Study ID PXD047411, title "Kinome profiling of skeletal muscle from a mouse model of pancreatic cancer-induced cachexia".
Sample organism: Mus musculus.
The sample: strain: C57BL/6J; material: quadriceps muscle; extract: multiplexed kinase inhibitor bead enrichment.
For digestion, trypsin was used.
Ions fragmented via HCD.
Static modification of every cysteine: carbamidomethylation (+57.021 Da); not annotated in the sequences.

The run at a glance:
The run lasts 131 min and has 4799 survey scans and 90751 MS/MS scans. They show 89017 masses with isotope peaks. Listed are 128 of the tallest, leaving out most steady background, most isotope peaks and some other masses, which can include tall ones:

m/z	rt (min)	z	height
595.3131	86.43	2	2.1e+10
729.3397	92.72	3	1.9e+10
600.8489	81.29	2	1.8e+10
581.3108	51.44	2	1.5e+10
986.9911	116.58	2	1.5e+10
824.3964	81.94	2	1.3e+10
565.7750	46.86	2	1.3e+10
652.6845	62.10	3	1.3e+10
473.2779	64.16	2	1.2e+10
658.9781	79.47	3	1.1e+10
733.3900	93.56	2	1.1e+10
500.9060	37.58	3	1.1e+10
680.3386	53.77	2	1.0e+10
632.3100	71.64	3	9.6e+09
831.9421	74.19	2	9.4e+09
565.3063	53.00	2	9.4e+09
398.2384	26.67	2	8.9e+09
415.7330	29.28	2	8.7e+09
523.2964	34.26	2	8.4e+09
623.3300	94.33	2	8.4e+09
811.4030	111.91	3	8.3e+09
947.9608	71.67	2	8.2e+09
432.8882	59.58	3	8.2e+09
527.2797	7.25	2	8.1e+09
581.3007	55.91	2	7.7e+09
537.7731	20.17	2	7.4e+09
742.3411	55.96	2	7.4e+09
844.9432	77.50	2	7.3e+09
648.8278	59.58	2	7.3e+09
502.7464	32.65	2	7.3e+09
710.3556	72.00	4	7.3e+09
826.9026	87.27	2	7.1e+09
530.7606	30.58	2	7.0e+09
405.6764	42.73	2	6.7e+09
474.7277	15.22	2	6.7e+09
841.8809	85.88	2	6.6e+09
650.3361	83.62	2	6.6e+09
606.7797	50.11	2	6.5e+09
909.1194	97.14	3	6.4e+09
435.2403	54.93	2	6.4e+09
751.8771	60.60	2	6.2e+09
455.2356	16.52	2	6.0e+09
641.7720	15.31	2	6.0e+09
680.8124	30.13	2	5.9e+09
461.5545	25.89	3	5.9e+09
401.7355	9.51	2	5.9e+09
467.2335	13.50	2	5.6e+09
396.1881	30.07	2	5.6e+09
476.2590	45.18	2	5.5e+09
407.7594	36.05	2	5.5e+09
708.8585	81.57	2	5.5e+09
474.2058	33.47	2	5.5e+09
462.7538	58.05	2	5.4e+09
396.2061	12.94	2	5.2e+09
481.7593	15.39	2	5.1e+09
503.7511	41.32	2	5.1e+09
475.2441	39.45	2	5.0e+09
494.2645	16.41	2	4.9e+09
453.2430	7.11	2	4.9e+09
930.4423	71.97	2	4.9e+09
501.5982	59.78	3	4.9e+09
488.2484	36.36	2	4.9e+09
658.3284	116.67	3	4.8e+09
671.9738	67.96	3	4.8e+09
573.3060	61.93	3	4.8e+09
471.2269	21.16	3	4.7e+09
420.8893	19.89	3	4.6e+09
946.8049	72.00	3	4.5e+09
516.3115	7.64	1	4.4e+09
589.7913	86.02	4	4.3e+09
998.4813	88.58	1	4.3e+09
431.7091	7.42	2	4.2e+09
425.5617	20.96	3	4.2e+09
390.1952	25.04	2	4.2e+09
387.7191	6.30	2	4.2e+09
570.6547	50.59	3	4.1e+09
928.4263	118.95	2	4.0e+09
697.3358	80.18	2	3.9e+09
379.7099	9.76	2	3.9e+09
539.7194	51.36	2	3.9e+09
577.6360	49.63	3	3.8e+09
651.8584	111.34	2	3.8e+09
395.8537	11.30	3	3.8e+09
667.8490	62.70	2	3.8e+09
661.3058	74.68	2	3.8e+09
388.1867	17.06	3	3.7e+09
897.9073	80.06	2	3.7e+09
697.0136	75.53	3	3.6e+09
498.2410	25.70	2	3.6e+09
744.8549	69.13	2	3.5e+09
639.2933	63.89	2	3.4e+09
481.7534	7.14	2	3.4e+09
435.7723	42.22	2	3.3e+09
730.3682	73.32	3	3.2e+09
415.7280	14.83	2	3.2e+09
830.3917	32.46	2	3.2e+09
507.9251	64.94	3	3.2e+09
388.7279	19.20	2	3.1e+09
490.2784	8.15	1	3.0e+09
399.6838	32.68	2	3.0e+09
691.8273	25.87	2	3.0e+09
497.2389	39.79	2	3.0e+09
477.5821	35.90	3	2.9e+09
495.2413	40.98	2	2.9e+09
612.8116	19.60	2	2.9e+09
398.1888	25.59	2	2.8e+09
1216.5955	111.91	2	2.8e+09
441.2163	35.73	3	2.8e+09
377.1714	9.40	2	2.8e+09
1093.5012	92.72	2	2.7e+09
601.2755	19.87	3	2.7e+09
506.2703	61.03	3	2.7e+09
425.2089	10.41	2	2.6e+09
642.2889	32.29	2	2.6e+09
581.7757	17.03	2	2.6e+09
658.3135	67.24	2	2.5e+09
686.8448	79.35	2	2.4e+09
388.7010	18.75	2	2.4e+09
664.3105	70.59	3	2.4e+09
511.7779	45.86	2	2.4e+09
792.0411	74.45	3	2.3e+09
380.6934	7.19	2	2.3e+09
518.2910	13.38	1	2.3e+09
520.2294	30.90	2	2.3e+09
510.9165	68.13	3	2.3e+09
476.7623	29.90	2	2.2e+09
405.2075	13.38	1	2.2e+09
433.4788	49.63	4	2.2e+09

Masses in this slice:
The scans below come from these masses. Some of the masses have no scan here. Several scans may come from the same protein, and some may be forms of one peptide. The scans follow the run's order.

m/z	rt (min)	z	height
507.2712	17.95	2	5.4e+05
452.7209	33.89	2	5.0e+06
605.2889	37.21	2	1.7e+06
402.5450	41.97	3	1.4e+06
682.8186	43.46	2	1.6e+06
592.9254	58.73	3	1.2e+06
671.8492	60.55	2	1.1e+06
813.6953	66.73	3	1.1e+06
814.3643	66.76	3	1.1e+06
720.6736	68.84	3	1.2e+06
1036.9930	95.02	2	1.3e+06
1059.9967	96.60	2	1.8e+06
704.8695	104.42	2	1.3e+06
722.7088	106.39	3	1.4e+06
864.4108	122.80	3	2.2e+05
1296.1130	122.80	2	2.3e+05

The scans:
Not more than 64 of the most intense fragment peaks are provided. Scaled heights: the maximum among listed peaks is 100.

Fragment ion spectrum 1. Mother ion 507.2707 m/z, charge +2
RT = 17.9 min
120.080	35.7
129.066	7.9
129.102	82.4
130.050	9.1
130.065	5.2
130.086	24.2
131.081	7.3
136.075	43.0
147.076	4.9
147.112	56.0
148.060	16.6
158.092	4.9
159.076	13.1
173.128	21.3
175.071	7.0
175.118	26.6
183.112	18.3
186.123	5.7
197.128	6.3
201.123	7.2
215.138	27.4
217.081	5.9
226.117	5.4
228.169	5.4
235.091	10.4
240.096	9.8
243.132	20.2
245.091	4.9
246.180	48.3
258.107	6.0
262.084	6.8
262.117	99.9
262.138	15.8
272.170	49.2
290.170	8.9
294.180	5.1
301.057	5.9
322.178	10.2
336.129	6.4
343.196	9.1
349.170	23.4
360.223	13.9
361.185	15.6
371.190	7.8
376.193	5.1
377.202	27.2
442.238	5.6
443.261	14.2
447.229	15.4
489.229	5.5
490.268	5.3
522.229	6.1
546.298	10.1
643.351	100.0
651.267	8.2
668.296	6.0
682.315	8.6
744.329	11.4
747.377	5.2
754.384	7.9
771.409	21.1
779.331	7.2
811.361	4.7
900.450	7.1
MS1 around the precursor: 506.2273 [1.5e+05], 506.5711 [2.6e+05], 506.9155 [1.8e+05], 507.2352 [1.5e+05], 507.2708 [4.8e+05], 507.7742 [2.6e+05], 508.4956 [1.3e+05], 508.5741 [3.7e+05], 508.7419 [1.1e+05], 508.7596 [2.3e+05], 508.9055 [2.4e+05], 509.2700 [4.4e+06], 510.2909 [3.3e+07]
Interpretation: IEQPVANSR
Reliability: 99%
From: Isoform 3 of Titin (Ttn, A2ASS6-3)
Interpreted peaks:
y6 643.351
a2 215.138
y7-H2O++ 377.202
y1 175.118
y7 771.409
b2 243.132
y4 447.229
y6++ 322.178
y5 546.298
a3 343.196
y7-NH3 754.384
b3 371.190
y8 900.450
y3 376.193
y1-NH3 158.092

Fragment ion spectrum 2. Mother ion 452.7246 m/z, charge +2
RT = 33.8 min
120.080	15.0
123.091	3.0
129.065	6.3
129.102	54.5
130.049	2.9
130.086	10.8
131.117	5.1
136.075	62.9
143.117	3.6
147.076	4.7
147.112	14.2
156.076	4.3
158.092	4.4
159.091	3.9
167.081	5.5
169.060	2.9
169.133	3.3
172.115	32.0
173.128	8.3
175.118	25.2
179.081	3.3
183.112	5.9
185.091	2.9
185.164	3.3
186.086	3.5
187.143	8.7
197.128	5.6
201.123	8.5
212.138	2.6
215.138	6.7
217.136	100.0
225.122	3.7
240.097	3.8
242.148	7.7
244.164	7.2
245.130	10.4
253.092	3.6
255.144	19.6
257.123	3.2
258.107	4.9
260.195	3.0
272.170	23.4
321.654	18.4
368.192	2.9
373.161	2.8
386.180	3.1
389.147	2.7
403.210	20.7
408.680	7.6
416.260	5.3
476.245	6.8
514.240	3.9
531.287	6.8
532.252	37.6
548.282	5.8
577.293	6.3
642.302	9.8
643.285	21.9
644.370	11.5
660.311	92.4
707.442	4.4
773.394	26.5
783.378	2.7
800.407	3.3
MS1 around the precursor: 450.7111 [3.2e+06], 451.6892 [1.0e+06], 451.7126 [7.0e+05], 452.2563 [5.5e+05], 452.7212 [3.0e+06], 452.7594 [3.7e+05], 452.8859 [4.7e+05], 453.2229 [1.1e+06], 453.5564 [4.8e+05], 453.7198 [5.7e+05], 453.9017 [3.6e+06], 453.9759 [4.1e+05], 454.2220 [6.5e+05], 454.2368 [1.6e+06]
Interpretation: MLQEMPR
Reliability: 90%
From: Isoform 3 of Titin (Ttn, A2ASS6-3)
Interpreted peaks:
a2 217.136
y5 660.311
y4 532.252
y6 773.394
y1 175.118
y2 272.170
y5-NH3 643.285
y3 403.210
y2-NH3 255.144
y5-H2O++ 321.654
b2 245.130
y5-H2O 642.302
int LQ 242.148
int QE 258.107
y1-NH3 158.092
y4-H2O 514.240
int QE-H2O 240.097
y3-NH3 386.180
int QEM 389.147

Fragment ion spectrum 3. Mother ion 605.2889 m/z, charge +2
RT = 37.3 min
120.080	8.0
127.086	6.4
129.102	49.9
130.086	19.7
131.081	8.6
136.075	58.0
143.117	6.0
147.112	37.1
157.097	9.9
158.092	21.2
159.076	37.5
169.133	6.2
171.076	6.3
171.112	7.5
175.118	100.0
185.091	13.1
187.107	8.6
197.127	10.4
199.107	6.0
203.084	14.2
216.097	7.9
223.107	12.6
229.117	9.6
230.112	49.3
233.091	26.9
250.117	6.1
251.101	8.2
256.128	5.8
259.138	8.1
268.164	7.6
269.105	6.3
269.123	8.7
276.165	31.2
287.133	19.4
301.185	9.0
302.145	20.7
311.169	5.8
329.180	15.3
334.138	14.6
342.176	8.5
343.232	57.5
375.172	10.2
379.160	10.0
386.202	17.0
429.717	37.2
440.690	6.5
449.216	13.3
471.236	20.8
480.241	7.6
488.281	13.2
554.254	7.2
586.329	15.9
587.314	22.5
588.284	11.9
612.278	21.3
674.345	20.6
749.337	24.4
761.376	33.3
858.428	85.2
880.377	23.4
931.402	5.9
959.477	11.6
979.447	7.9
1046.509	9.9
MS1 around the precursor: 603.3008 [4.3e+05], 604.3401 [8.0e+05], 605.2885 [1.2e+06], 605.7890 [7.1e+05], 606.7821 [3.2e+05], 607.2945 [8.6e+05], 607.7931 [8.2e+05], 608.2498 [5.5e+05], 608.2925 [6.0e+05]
Interpretation: YSTPSGEALER
Reliability: 99%
From: Isoform 3 of Titin (Ttn, A2ASS6-3)
Interpreted peaks:
y1 175.118
y8 858.428
immonium Y 136.075
y8++ 429.717
y7 761.376
b2-H2O 233.091
y1-NH3 158.092
y9-H2O++ 471.236
y6 674.345
y2-NH3 287.133
b3-H2O 334.138
y4 488.281
int PS 185.091
a2 223.107
y9 959.477
int PS-CO 157.097
y10 1046.509
b2 251.101
y9++ 480.241
int TP-CO 171.112
int TP 199.107

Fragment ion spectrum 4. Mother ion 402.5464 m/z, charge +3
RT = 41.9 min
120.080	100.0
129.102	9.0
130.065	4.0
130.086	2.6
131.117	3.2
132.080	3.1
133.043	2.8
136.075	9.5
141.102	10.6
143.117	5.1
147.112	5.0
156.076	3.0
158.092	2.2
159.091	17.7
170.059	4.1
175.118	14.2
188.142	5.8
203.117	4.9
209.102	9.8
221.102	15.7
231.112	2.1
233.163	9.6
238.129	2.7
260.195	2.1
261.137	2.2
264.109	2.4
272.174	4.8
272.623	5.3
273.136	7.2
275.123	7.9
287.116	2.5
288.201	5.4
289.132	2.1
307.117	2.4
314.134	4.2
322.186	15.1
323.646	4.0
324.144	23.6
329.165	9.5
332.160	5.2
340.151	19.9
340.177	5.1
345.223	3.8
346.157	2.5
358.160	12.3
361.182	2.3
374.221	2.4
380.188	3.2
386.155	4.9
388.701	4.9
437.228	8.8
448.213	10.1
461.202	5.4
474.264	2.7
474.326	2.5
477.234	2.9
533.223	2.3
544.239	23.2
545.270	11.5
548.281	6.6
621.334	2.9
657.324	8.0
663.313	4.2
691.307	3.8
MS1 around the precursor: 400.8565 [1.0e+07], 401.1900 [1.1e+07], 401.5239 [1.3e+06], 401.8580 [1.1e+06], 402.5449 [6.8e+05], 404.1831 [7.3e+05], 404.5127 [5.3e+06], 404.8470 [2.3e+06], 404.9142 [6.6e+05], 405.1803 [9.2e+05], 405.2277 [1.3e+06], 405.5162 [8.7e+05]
Interpretation: AHLPELPSADR
Reliability: 99%
From: Isoform 3 of Titin (Ttn, A2ASS6-3)
Interpreted peaks:
b3 322.186
y1 175.118
y5 545.270
y4 448.213
b2 209.102
y5++ 273.136
b5 548.281
y3 361.182
y1-NH3 158.092

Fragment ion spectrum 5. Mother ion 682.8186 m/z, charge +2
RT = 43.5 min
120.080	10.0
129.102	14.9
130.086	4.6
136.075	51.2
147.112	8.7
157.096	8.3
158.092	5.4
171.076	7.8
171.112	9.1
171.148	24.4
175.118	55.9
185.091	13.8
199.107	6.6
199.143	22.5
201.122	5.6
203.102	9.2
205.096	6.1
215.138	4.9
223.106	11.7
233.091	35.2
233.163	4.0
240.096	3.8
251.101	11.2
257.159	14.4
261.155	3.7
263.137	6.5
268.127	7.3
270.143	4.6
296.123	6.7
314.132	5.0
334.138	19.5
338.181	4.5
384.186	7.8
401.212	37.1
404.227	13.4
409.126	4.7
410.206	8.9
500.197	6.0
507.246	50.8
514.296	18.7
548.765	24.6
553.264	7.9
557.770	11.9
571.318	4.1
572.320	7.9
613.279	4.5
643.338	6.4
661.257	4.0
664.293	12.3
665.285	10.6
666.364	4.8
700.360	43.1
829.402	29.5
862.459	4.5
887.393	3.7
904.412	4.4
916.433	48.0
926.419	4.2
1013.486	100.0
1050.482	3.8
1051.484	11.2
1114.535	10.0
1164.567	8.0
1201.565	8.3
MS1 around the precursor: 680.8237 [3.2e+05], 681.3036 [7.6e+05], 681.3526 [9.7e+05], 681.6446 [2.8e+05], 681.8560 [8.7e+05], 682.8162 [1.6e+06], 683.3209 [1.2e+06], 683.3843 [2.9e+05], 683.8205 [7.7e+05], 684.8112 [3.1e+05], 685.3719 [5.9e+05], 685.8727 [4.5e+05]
Interpretation: YSTPSEGEIPER
Reliability: 99%
From: Isoform 3 of Titin (Ttn, A2ASS6-3)
Interpreted peaks:
y9 1013.486
y1 175.118
immonium Y 136.075
y9++ 507.246
y8 916.433
y6 700.360
y3 401.212
b2-H2O 233.091
y7 829.402
y10-H2O++ 548.765
b3-H2O 334.138
y4 514.296
int PS 185.091
y10++ 557.770
a2 223.106
b2 251.101
y10 1114.535
int TP-CO 171.112
int PS-CO 157.096
y11 1201.565
y3-NH3 384.186
int PSE-H2O 296.123
int TP 199.107
y5 643.338
int PSEGE 500.197
y1-NH3 158.092
int PSE 314.132
int PSEGEI 613.279

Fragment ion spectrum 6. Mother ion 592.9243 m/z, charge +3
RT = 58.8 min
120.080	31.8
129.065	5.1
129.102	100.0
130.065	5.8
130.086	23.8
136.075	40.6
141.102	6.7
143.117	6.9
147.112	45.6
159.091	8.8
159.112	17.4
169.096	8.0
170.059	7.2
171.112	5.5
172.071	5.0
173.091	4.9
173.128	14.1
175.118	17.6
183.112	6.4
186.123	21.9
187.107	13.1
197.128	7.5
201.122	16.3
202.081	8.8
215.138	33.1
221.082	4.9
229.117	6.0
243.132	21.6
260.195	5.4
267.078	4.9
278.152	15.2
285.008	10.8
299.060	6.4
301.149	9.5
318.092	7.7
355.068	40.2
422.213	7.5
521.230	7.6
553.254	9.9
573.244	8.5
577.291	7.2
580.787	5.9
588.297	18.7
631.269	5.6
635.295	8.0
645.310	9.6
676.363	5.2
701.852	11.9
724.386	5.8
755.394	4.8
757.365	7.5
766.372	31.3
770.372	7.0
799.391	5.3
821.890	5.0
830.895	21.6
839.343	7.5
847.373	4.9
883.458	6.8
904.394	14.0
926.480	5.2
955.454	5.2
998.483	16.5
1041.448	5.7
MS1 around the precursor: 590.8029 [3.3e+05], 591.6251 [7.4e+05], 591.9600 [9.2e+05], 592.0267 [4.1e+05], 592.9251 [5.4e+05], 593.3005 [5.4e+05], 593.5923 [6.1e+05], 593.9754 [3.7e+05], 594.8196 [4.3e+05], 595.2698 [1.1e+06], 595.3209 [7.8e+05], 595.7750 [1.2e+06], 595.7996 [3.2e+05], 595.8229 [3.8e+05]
Interpretation: VSDDVGYHGPDWGNMK
Reliability: 99%
From: Isoform 3 of Titin (Ttn, A2ASS6-3)
Interpreted peaks:
y1-H2O 129.102
y1 147.112
immonium Y 136.075
y1-NH3 130.086
a2 159.112
y2 278.152
y8 904.394
b2 187.107
immonium W 159.091
b6 573.244
y5 635.295
b2-H2O 169.096
int SDD 318.092
y9++ 521.230
y15++ 839.343
y9 1041.448
y11++ 631.269
y7 847.373

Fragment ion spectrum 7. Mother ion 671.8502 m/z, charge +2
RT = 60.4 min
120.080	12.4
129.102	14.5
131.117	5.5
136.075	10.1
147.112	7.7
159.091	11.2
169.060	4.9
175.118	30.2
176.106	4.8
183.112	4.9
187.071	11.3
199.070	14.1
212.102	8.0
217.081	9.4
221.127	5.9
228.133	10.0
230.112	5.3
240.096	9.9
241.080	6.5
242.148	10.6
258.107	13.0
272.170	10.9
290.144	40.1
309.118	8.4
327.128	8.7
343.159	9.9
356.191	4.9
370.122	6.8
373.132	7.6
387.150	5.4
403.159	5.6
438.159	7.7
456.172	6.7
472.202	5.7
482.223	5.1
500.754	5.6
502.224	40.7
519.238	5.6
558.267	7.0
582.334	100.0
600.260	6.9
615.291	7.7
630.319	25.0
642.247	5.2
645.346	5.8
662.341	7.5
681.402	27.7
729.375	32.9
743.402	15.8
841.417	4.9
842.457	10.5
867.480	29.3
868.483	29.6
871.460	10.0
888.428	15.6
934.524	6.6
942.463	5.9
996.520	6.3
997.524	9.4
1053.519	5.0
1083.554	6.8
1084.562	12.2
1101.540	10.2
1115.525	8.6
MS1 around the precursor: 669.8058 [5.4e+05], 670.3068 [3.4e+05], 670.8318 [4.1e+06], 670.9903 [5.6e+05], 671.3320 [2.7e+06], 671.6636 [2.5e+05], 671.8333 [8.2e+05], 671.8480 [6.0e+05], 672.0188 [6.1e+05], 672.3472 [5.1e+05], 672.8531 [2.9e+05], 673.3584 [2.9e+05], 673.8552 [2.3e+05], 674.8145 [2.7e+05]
Interpretation: QEEILPLDQEK with an M+1 precursor
Reliability: 99%
From: Isoform 3 of Titin (Ttn, A2ASS6-3)
Interpreted peaks:
y6 729.375
y1-H2O 129.102
b2 258.107
y7 842.457
b2-H2O 240.096
y5-NH3 615.291
y1 147.112
int DQE 373.132
precursor-H2O++ 662.341
b3-NH3 370.122
b2-NH3 241.080
y4 519.238
b3 387.150
a2 230.112
b4-H2O 482.223

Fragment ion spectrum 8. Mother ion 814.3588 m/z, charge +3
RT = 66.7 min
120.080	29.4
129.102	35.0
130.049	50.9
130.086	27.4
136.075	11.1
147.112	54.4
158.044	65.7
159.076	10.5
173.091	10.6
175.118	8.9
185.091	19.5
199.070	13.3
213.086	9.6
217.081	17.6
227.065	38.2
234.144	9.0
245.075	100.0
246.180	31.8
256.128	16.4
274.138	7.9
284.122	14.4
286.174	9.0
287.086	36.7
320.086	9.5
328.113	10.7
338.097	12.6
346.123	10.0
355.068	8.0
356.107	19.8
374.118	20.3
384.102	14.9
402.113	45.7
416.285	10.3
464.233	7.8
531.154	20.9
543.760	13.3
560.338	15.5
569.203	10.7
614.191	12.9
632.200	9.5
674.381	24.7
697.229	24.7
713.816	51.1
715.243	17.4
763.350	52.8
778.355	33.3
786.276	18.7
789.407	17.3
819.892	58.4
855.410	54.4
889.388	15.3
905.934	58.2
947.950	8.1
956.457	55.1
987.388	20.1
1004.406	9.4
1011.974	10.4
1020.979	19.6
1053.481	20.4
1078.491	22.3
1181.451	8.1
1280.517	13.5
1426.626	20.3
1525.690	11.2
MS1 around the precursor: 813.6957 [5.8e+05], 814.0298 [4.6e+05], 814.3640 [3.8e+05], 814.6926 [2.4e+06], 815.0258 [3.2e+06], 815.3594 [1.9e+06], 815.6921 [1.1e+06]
Interpretation: QMYSHIEDPGEVFQGQETESK with an M+2 precursor
Reliability: 80%
Not ruled out: Q[Deamidated]MYSHIEDPGEVFQGQETESK with an M+1 precursor (prob. 5%)
From: Isoform 3 of Titin (Ttn, A2ASS6-3)
Interpreted peaks, assuming the first:
y1 147.112
y1-H2O 129.102
y7 778.355
immonium F 120.080
y1-NH3 130.086
y9 1053.481
b8-NH3 987.388
b7 889.388
immonium Y 136.075
y3-H2O++ 173.091
b8 1004.406
y2 234.144
y4 464.233

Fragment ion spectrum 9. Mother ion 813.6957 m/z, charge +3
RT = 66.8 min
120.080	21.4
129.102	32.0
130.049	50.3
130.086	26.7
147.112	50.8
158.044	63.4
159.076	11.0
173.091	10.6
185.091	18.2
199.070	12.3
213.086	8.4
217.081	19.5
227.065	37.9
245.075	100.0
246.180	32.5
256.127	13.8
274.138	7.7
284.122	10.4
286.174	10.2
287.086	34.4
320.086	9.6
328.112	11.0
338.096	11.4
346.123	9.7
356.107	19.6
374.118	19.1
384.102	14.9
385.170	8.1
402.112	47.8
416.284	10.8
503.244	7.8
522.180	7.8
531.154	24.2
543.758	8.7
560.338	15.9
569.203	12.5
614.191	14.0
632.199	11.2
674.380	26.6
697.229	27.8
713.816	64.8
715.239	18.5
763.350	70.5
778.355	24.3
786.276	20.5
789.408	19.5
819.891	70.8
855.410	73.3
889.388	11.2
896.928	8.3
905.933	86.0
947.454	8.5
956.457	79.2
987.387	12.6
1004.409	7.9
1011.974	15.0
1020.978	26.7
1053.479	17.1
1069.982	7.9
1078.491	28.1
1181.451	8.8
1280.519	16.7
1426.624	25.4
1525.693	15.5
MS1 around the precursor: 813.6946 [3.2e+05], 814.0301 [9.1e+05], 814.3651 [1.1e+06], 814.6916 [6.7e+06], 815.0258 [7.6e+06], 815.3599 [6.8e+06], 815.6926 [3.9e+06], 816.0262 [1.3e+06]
Interpretation: QMYSHIEDPGEVFQGQETESK
Reliability: 90%
From: Isoform 3 of Titin (Ttn, A2ASS6-3)
Interpreted peaks:
y1 147.112
y1-H2O 129.102
y1-NH3 130.086
y7 778.355
immonium F 120.080
y9 1053.479
b8-NH3 987.387
b7 889.388
y3-H2O++ 173.091
b8 1004.409

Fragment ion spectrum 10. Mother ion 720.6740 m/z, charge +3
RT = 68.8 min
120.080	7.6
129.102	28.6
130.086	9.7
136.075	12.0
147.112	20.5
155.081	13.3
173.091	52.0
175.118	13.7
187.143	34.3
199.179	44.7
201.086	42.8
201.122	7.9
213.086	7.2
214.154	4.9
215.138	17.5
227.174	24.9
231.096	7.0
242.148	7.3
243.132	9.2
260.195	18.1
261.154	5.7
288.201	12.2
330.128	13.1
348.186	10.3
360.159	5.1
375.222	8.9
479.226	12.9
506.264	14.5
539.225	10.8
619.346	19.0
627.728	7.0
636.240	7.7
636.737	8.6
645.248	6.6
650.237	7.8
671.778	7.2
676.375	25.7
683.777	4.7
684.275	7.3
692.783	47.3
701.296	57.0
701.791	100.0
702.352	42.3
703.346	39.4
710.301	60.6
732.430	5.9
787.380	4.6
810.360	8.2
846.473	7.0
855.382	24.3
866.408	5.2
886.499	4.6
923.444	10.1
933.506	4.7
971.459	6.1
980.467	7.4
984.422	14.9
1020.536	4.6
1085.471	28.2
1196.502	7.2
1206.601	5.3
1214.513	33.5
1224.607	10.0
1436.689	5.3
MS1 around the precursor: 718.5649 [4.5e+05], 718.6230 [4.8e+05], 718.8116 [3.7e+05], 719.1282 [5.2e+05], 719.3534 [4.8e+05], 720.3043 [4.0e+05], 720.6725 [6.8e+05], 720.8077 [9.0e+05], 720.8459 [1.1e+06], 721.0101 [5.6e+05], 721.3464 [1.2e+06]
Interpretation: AEEVASHTEADSSNIIMDLK
Reliability: 99%
From: Isoform 3 of Titin (Ttn, A2ASS6-3)
Interpreted peaks:
a2 173.091
b2 201.086
y1-H2O 129.102
y1 147.112
y5 619.346
y2 260.195
y4 506.264
b3 330.128
y1-NH3 130.086
y3 375.222
y18++ 980.467
y7 846.473
y18-H2O++ 971.459
y6 732.430
y11 1206.601
y13 1436.689
y16++ 866.408
int IMD 360.159
y8 933.506
y9 1020.536
y14++ 787.380

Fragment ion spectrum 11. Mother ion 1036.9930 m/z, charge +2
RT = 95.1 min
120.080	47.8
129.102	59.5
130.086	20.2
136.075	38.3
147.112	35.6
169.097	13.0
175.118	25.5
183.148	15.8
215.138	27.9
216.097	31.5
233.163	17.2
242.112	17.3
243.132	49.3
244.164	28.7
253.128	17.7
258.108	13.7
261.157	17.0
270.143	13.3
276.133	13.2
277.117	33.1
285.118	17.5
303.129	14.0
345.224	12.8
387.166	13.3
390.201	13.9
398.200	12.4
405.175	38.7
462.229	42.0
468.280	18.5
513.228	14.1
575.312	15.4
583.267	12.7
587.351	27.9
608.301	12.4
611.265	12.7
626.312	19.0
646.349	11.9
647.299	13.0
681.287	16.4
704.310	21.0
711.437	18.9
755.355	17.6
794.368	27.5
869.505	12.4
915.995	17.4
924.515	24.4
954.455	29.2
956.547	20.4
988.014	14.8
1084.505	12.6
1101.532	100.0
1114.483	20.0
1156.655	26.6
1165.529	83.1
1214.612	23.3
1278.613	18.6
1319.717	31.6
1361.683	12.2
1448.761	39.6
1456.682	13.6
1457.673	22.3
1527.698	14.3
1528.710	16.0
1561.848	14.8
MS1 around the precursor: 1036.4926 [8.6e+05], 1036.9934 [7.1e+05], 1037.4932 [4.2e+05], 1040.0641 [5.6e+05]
Interpretation: SQSLQAGATICPFVDDFSK with an M+2 precursor
Reliability: 90%
From: Isoform 3 of Titin (Ttn, A2ASS6-3)
Interpreted peaks:
y1-H2O 129.102
immonium F 120.080
y1 147.112
b2 216.097
y8 954.455
y13 iso1 1457.673
y1-NH3 130.086
y9 1114.483
y14-H2O++ 755.355
b3-H2O 285.118
y14 iso1 1528.710
y14 1527.698
b3 303.129
y13 1456.682
y5 611.265
b4-H2O 398.200

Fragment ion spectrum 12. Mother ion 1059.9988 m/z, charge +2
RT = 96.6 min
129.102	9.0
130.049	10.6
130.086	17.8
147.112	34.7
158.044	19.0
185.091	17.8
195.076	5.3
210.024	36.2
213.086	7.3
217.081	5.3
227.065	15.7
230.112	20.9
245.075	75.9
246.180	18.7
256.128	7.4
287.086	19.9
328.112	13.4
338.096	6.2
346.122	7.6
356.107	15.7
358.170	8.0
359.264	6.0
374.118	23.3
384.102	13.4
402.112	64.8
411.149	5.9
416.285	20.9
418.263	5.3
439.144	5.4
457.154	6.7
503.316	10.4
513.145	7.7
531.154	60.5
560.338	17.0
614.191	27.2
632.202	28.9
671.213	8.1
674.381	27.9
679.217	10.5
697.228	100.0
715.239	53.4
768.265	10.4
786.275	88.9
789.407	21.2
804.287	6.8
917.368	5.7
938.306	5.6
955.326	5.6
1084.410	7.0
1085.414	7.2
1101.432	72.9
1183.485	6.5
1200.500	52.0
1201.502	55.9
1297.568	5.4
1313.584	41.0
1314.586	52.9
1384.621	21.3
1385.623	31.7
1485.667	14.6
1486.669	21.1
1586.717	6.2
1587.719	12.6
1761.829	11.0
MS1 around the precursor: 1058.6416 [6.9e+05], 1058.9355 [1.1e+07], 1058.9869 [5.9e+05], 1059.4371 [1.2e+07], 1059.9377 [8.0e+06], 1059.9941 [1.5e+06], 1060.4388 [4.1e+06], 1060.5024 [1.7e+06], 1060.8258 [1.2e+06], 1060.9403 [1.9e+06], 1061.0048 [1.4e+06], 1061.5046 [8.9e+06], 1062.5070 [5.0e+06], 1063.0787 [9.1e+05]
Interpretation: TQQPASEMANPEDVVFDLK
Reliability: 60%
From: Isoform 3 of Titin (Ttn, A2ASS6-3), if the peptide is right
Interpreted peaks:
y1 147.112
b2 230.112
y1-NH3 130.086
y16 1761.829
y1-H2O 129.102
b3 358.170
b2-NH3 213.086

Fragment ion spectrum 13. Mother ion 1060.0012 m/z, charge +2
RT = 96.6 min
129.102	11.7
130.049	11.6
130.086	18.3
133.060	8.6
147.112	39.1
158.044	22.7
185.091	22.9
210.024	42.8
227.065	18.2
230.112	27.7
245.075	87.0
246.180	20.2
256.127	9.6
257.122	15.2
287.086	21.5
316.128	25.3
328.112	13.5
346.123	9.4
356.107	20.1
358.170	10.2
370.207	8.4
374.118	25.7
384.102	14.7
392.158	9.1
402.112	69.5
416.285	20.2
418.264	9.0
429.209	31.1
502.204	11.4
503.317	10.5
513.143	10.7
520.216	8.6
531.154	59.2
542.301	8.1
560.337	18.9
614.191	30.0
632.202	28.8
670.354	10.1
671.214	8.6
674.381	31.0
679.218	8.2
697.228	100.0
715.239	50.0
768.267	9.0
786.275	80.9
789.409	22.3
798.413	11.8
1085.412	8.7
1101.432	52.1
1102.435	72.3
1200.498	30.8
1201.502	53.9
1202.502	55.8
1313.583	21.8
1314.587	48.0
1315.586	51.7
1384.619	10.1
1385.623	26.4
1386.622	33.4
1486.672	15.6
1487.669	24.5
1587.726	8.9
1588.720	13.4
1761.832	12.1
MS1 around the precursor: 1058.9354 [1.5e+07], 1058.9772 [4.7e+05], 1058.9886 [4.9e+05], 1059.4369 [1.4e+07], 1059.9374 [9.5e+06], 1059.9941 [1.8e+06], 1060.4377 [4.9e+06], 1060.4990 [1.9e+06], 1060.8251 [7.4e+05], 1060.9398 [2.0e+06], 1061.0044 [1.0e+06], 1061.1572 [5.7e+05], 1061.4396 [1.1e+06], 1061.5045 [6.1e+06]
Interpretation: TQQPASEMANPEDVVFDLK
Reliability: 60%
From: Isoform 3 of Titin (Ttn, A2ASS6-3), if the peptide is right
Interpreted peaks:
y1 147.112
b2 230.112
y1-NH3 130.086
y16 1761.832
y1-H2O 129.102
b3 358.170

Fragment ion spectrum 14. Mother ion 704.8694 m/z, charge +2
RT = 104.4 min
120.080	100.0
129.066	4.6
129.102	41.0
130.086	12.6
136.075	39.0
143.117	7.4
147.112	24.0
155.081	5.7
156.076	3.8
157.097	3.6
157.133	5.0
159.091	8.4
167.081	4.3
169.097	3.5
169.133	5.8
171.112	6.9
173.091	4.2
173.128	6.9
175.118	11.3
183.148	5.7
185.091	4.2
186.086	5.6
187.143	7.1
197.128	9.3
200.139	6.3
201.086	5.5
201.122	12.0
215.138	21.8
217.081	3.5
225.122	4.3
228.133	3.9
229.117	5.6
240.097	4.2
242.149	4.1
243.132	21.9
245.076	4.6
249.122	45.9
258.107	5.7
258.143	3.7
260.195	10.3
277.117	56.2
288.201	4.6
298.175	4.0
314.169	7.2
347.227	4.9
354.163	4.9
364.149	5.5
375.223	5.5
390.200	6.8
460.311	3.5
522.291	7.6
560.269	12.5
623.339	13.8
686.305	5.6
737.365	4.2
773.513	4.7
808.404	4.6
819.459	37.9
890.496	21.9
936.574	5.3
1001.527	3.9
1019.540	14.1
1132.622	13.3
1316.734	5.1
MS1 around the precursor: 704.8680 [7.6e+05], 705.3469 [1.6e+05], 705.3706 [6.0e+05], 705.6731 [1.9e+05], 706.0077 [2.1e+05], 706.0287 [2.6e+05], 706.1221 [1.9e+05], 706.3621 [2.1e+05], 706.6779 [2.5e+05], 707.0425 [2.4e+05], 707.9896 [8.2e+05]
Interpretation: FELEAPVTFDLK
Reliability: 99%
From: Isoform 3 of Titin (Ttn, A2ASS6-3)
Interpreted peaks:
immonium F 120.080
b2 277.117
a2 249.122
y1-H2O 129.102
y7 819.459
y1 147.112
int EL 243.132
y8 890.496
int EL-CO 215.138
y9 1019.540
y5 623.339
y10 1132.622
y1-NH3 130.086
int PVTFD 560.269
int VT 201.122
y2 260.195
int PV 197.128
y4 522.291
int LEA 314.169
int VT-CO 173.128
b3 390.200
int PV-CO 169.133
int DL 229.117
int EA 201.086
int TFD 364.149
y3 375.223
int EL-H2O 225.122
int EA-CO 173.091
int PVT 298.175
y9-H2O 1001.527
int AP 169.097

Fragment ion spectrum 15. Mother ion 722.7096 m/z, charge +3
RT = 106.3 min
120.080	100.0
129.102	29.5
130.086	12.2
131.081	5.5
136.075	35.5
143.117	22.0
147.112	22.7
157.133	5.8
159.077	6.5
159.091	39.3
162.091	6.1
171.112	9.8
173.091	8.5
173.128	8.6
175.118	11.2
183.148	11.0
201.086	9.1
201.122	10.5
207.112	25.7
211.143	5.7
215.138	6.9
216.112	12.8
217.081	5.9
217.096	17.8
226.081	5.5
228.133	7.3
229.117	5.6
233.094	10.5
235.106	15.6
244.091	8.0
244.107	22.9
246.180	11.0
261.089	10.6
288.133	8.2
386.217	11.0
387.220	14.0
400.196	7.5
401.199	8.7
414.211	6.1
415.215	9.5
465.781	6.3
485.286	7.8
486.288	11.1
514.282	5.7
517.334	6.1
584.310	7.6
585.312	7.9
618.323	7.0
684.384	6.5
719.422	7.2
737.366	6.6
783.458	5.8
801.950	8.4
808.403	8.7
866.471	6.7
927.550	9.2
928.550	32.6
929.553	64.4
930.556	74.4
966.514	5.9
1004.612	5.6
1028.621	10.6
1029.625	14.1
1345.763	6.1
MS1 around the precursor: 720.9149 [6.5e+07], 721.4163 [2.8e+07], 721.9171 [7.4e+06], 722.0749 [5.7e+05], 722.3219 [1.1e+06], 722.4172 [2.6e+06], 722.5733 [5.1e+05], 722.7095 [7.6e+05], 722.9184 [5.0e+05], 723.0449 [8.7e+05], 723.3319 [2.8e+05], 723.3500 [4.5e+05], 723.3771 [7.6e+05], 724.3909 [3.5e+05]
Interpretation: FSAEESGIGFHNLFITGLVK
Reliability: 90%
From: Isoform 3 of Titin (Ttn, A2ASS6-3) (or a close relative)
Interpreted peaks:
immonium F 120.080
y1-H2O 129.102
a2 207.112
y1 147.112
b2-H2O 217.096
b2 235.106
y1-NH3 130.086
y2 246.180
y15++ 801.950
b3-H2O 288.133
int GIG 228.133
y16++ 866.471
y5 517.334
y12 1345.763
y18++ 966.514
y9 1004.612

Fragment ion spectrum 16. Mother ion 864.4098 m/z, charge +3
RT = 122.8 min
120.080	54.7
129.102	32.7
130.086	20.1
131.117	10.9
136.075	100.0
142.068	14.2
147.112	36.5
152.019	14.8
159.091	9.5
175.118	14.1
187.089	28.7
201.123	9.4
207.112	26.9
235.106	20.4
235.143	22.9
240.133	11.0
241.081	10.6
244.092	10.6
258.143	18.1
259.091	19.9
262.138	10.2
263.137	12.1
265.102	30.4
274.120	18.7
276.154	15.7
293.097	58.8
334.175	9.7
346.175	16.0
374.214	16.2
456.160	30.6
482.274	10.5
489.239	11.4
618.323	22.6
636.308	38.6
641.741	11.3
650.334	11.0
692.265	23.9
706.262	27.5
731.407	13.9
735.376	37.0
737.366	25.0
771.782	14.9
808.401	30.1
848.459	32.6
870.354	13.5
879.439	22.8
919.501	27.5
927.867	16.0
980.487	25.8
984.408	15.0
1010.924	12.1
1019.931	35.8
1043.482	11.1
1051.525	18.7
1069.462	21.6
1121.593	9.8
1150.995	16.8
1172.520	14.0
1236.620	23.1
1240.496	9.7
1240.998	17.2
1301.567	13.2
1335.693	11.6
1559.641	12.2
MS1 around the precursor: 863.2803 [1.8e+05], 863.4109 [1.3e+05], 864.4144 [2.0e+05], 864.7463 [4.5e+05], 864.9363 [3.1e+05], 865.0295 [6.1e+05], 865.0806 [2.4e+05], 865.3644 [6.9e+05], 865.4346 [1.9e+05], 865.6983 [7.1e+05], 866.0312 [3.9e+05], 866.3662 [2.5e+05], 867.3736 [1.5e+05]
Interpretation: VPVWPDYADEEEELALVFDQAR
Reliability: 99%
From: Isoform 3 of Titin (Ttn, A2ASS6-3)
Interpreted peaks:
immonium Y 136.075
immonium F 120.080
y5 636.308
y6 735.376
y7 848.459
y8 919.501
y3 374.214
y1 175.118
b10 1172.520
b11 1301.567
b13 1559.641
y4 489.239
b9 1043.482
b4 482.274
immonium W 159.091

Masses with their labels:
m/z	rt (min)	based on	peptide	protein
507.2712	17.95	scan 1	IEQPVANSR	Ttn
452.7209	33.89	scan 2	MLQEMPR	Ttn
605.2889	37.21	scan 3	YSTPSGEALER	Ttn
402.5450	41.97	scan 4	AHLPELPSADR	Ttn
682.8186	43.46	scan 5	YSTPSEGEIPER	Ttn
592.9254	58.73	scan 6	VSDDVGYHGPDWGNMK	Ttn
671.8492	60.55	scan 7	QEEILPLDQEK with an M+1 precursor	Ttn
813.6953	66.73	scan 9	QMYSHIEDPGEVFQGQETESK	Ttn
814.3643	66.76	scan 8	QMYSHIEDPGEVFQGQETESK with an M+2 precursor (uncertain)	Ttn
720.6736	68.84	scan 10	AEEVASHTEADSSNIIMDLK	Ttn
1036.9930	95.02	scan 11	SQSLQAGATICPFVDDFSK with an M+2 precursor	Ttn
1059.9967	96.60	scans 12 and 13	TQQPASEMANPEDVVFDLK (uncertain)	Ttn, if the peptide is right
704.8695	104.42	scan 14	FELEAPVTFDLK	Ttn
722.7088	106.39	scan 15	FSAEESGIGFHNLFITGLVK	Ttn (or a close relative)
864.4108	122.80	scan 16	VPVWPDYADEEEELALVFDQAR	Ttn
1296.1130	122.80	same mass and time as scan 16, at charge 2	VPVWPDYADEEEELALVFDQAR	Ttn

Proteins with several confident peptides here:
- Scans 1, 2, 3, 4, 5, 6, 7, 8, 9, 10, 11, 14, 15 and 16: 13 peptides of Isoform 3 of Titin (Ttn, A2ASS6-3). These scans cover residues 4005-4026, 4045-4055, 4116-4122, 4323-4341, 4348-4363, 4464-4483, 4501-4523, 4570-4590, 4905-4913, 4921-4943 and 5463-5482 of its 5508 residues. 1 of the peptides could also come from a close relative. Scans 12 and 13 may belong here too.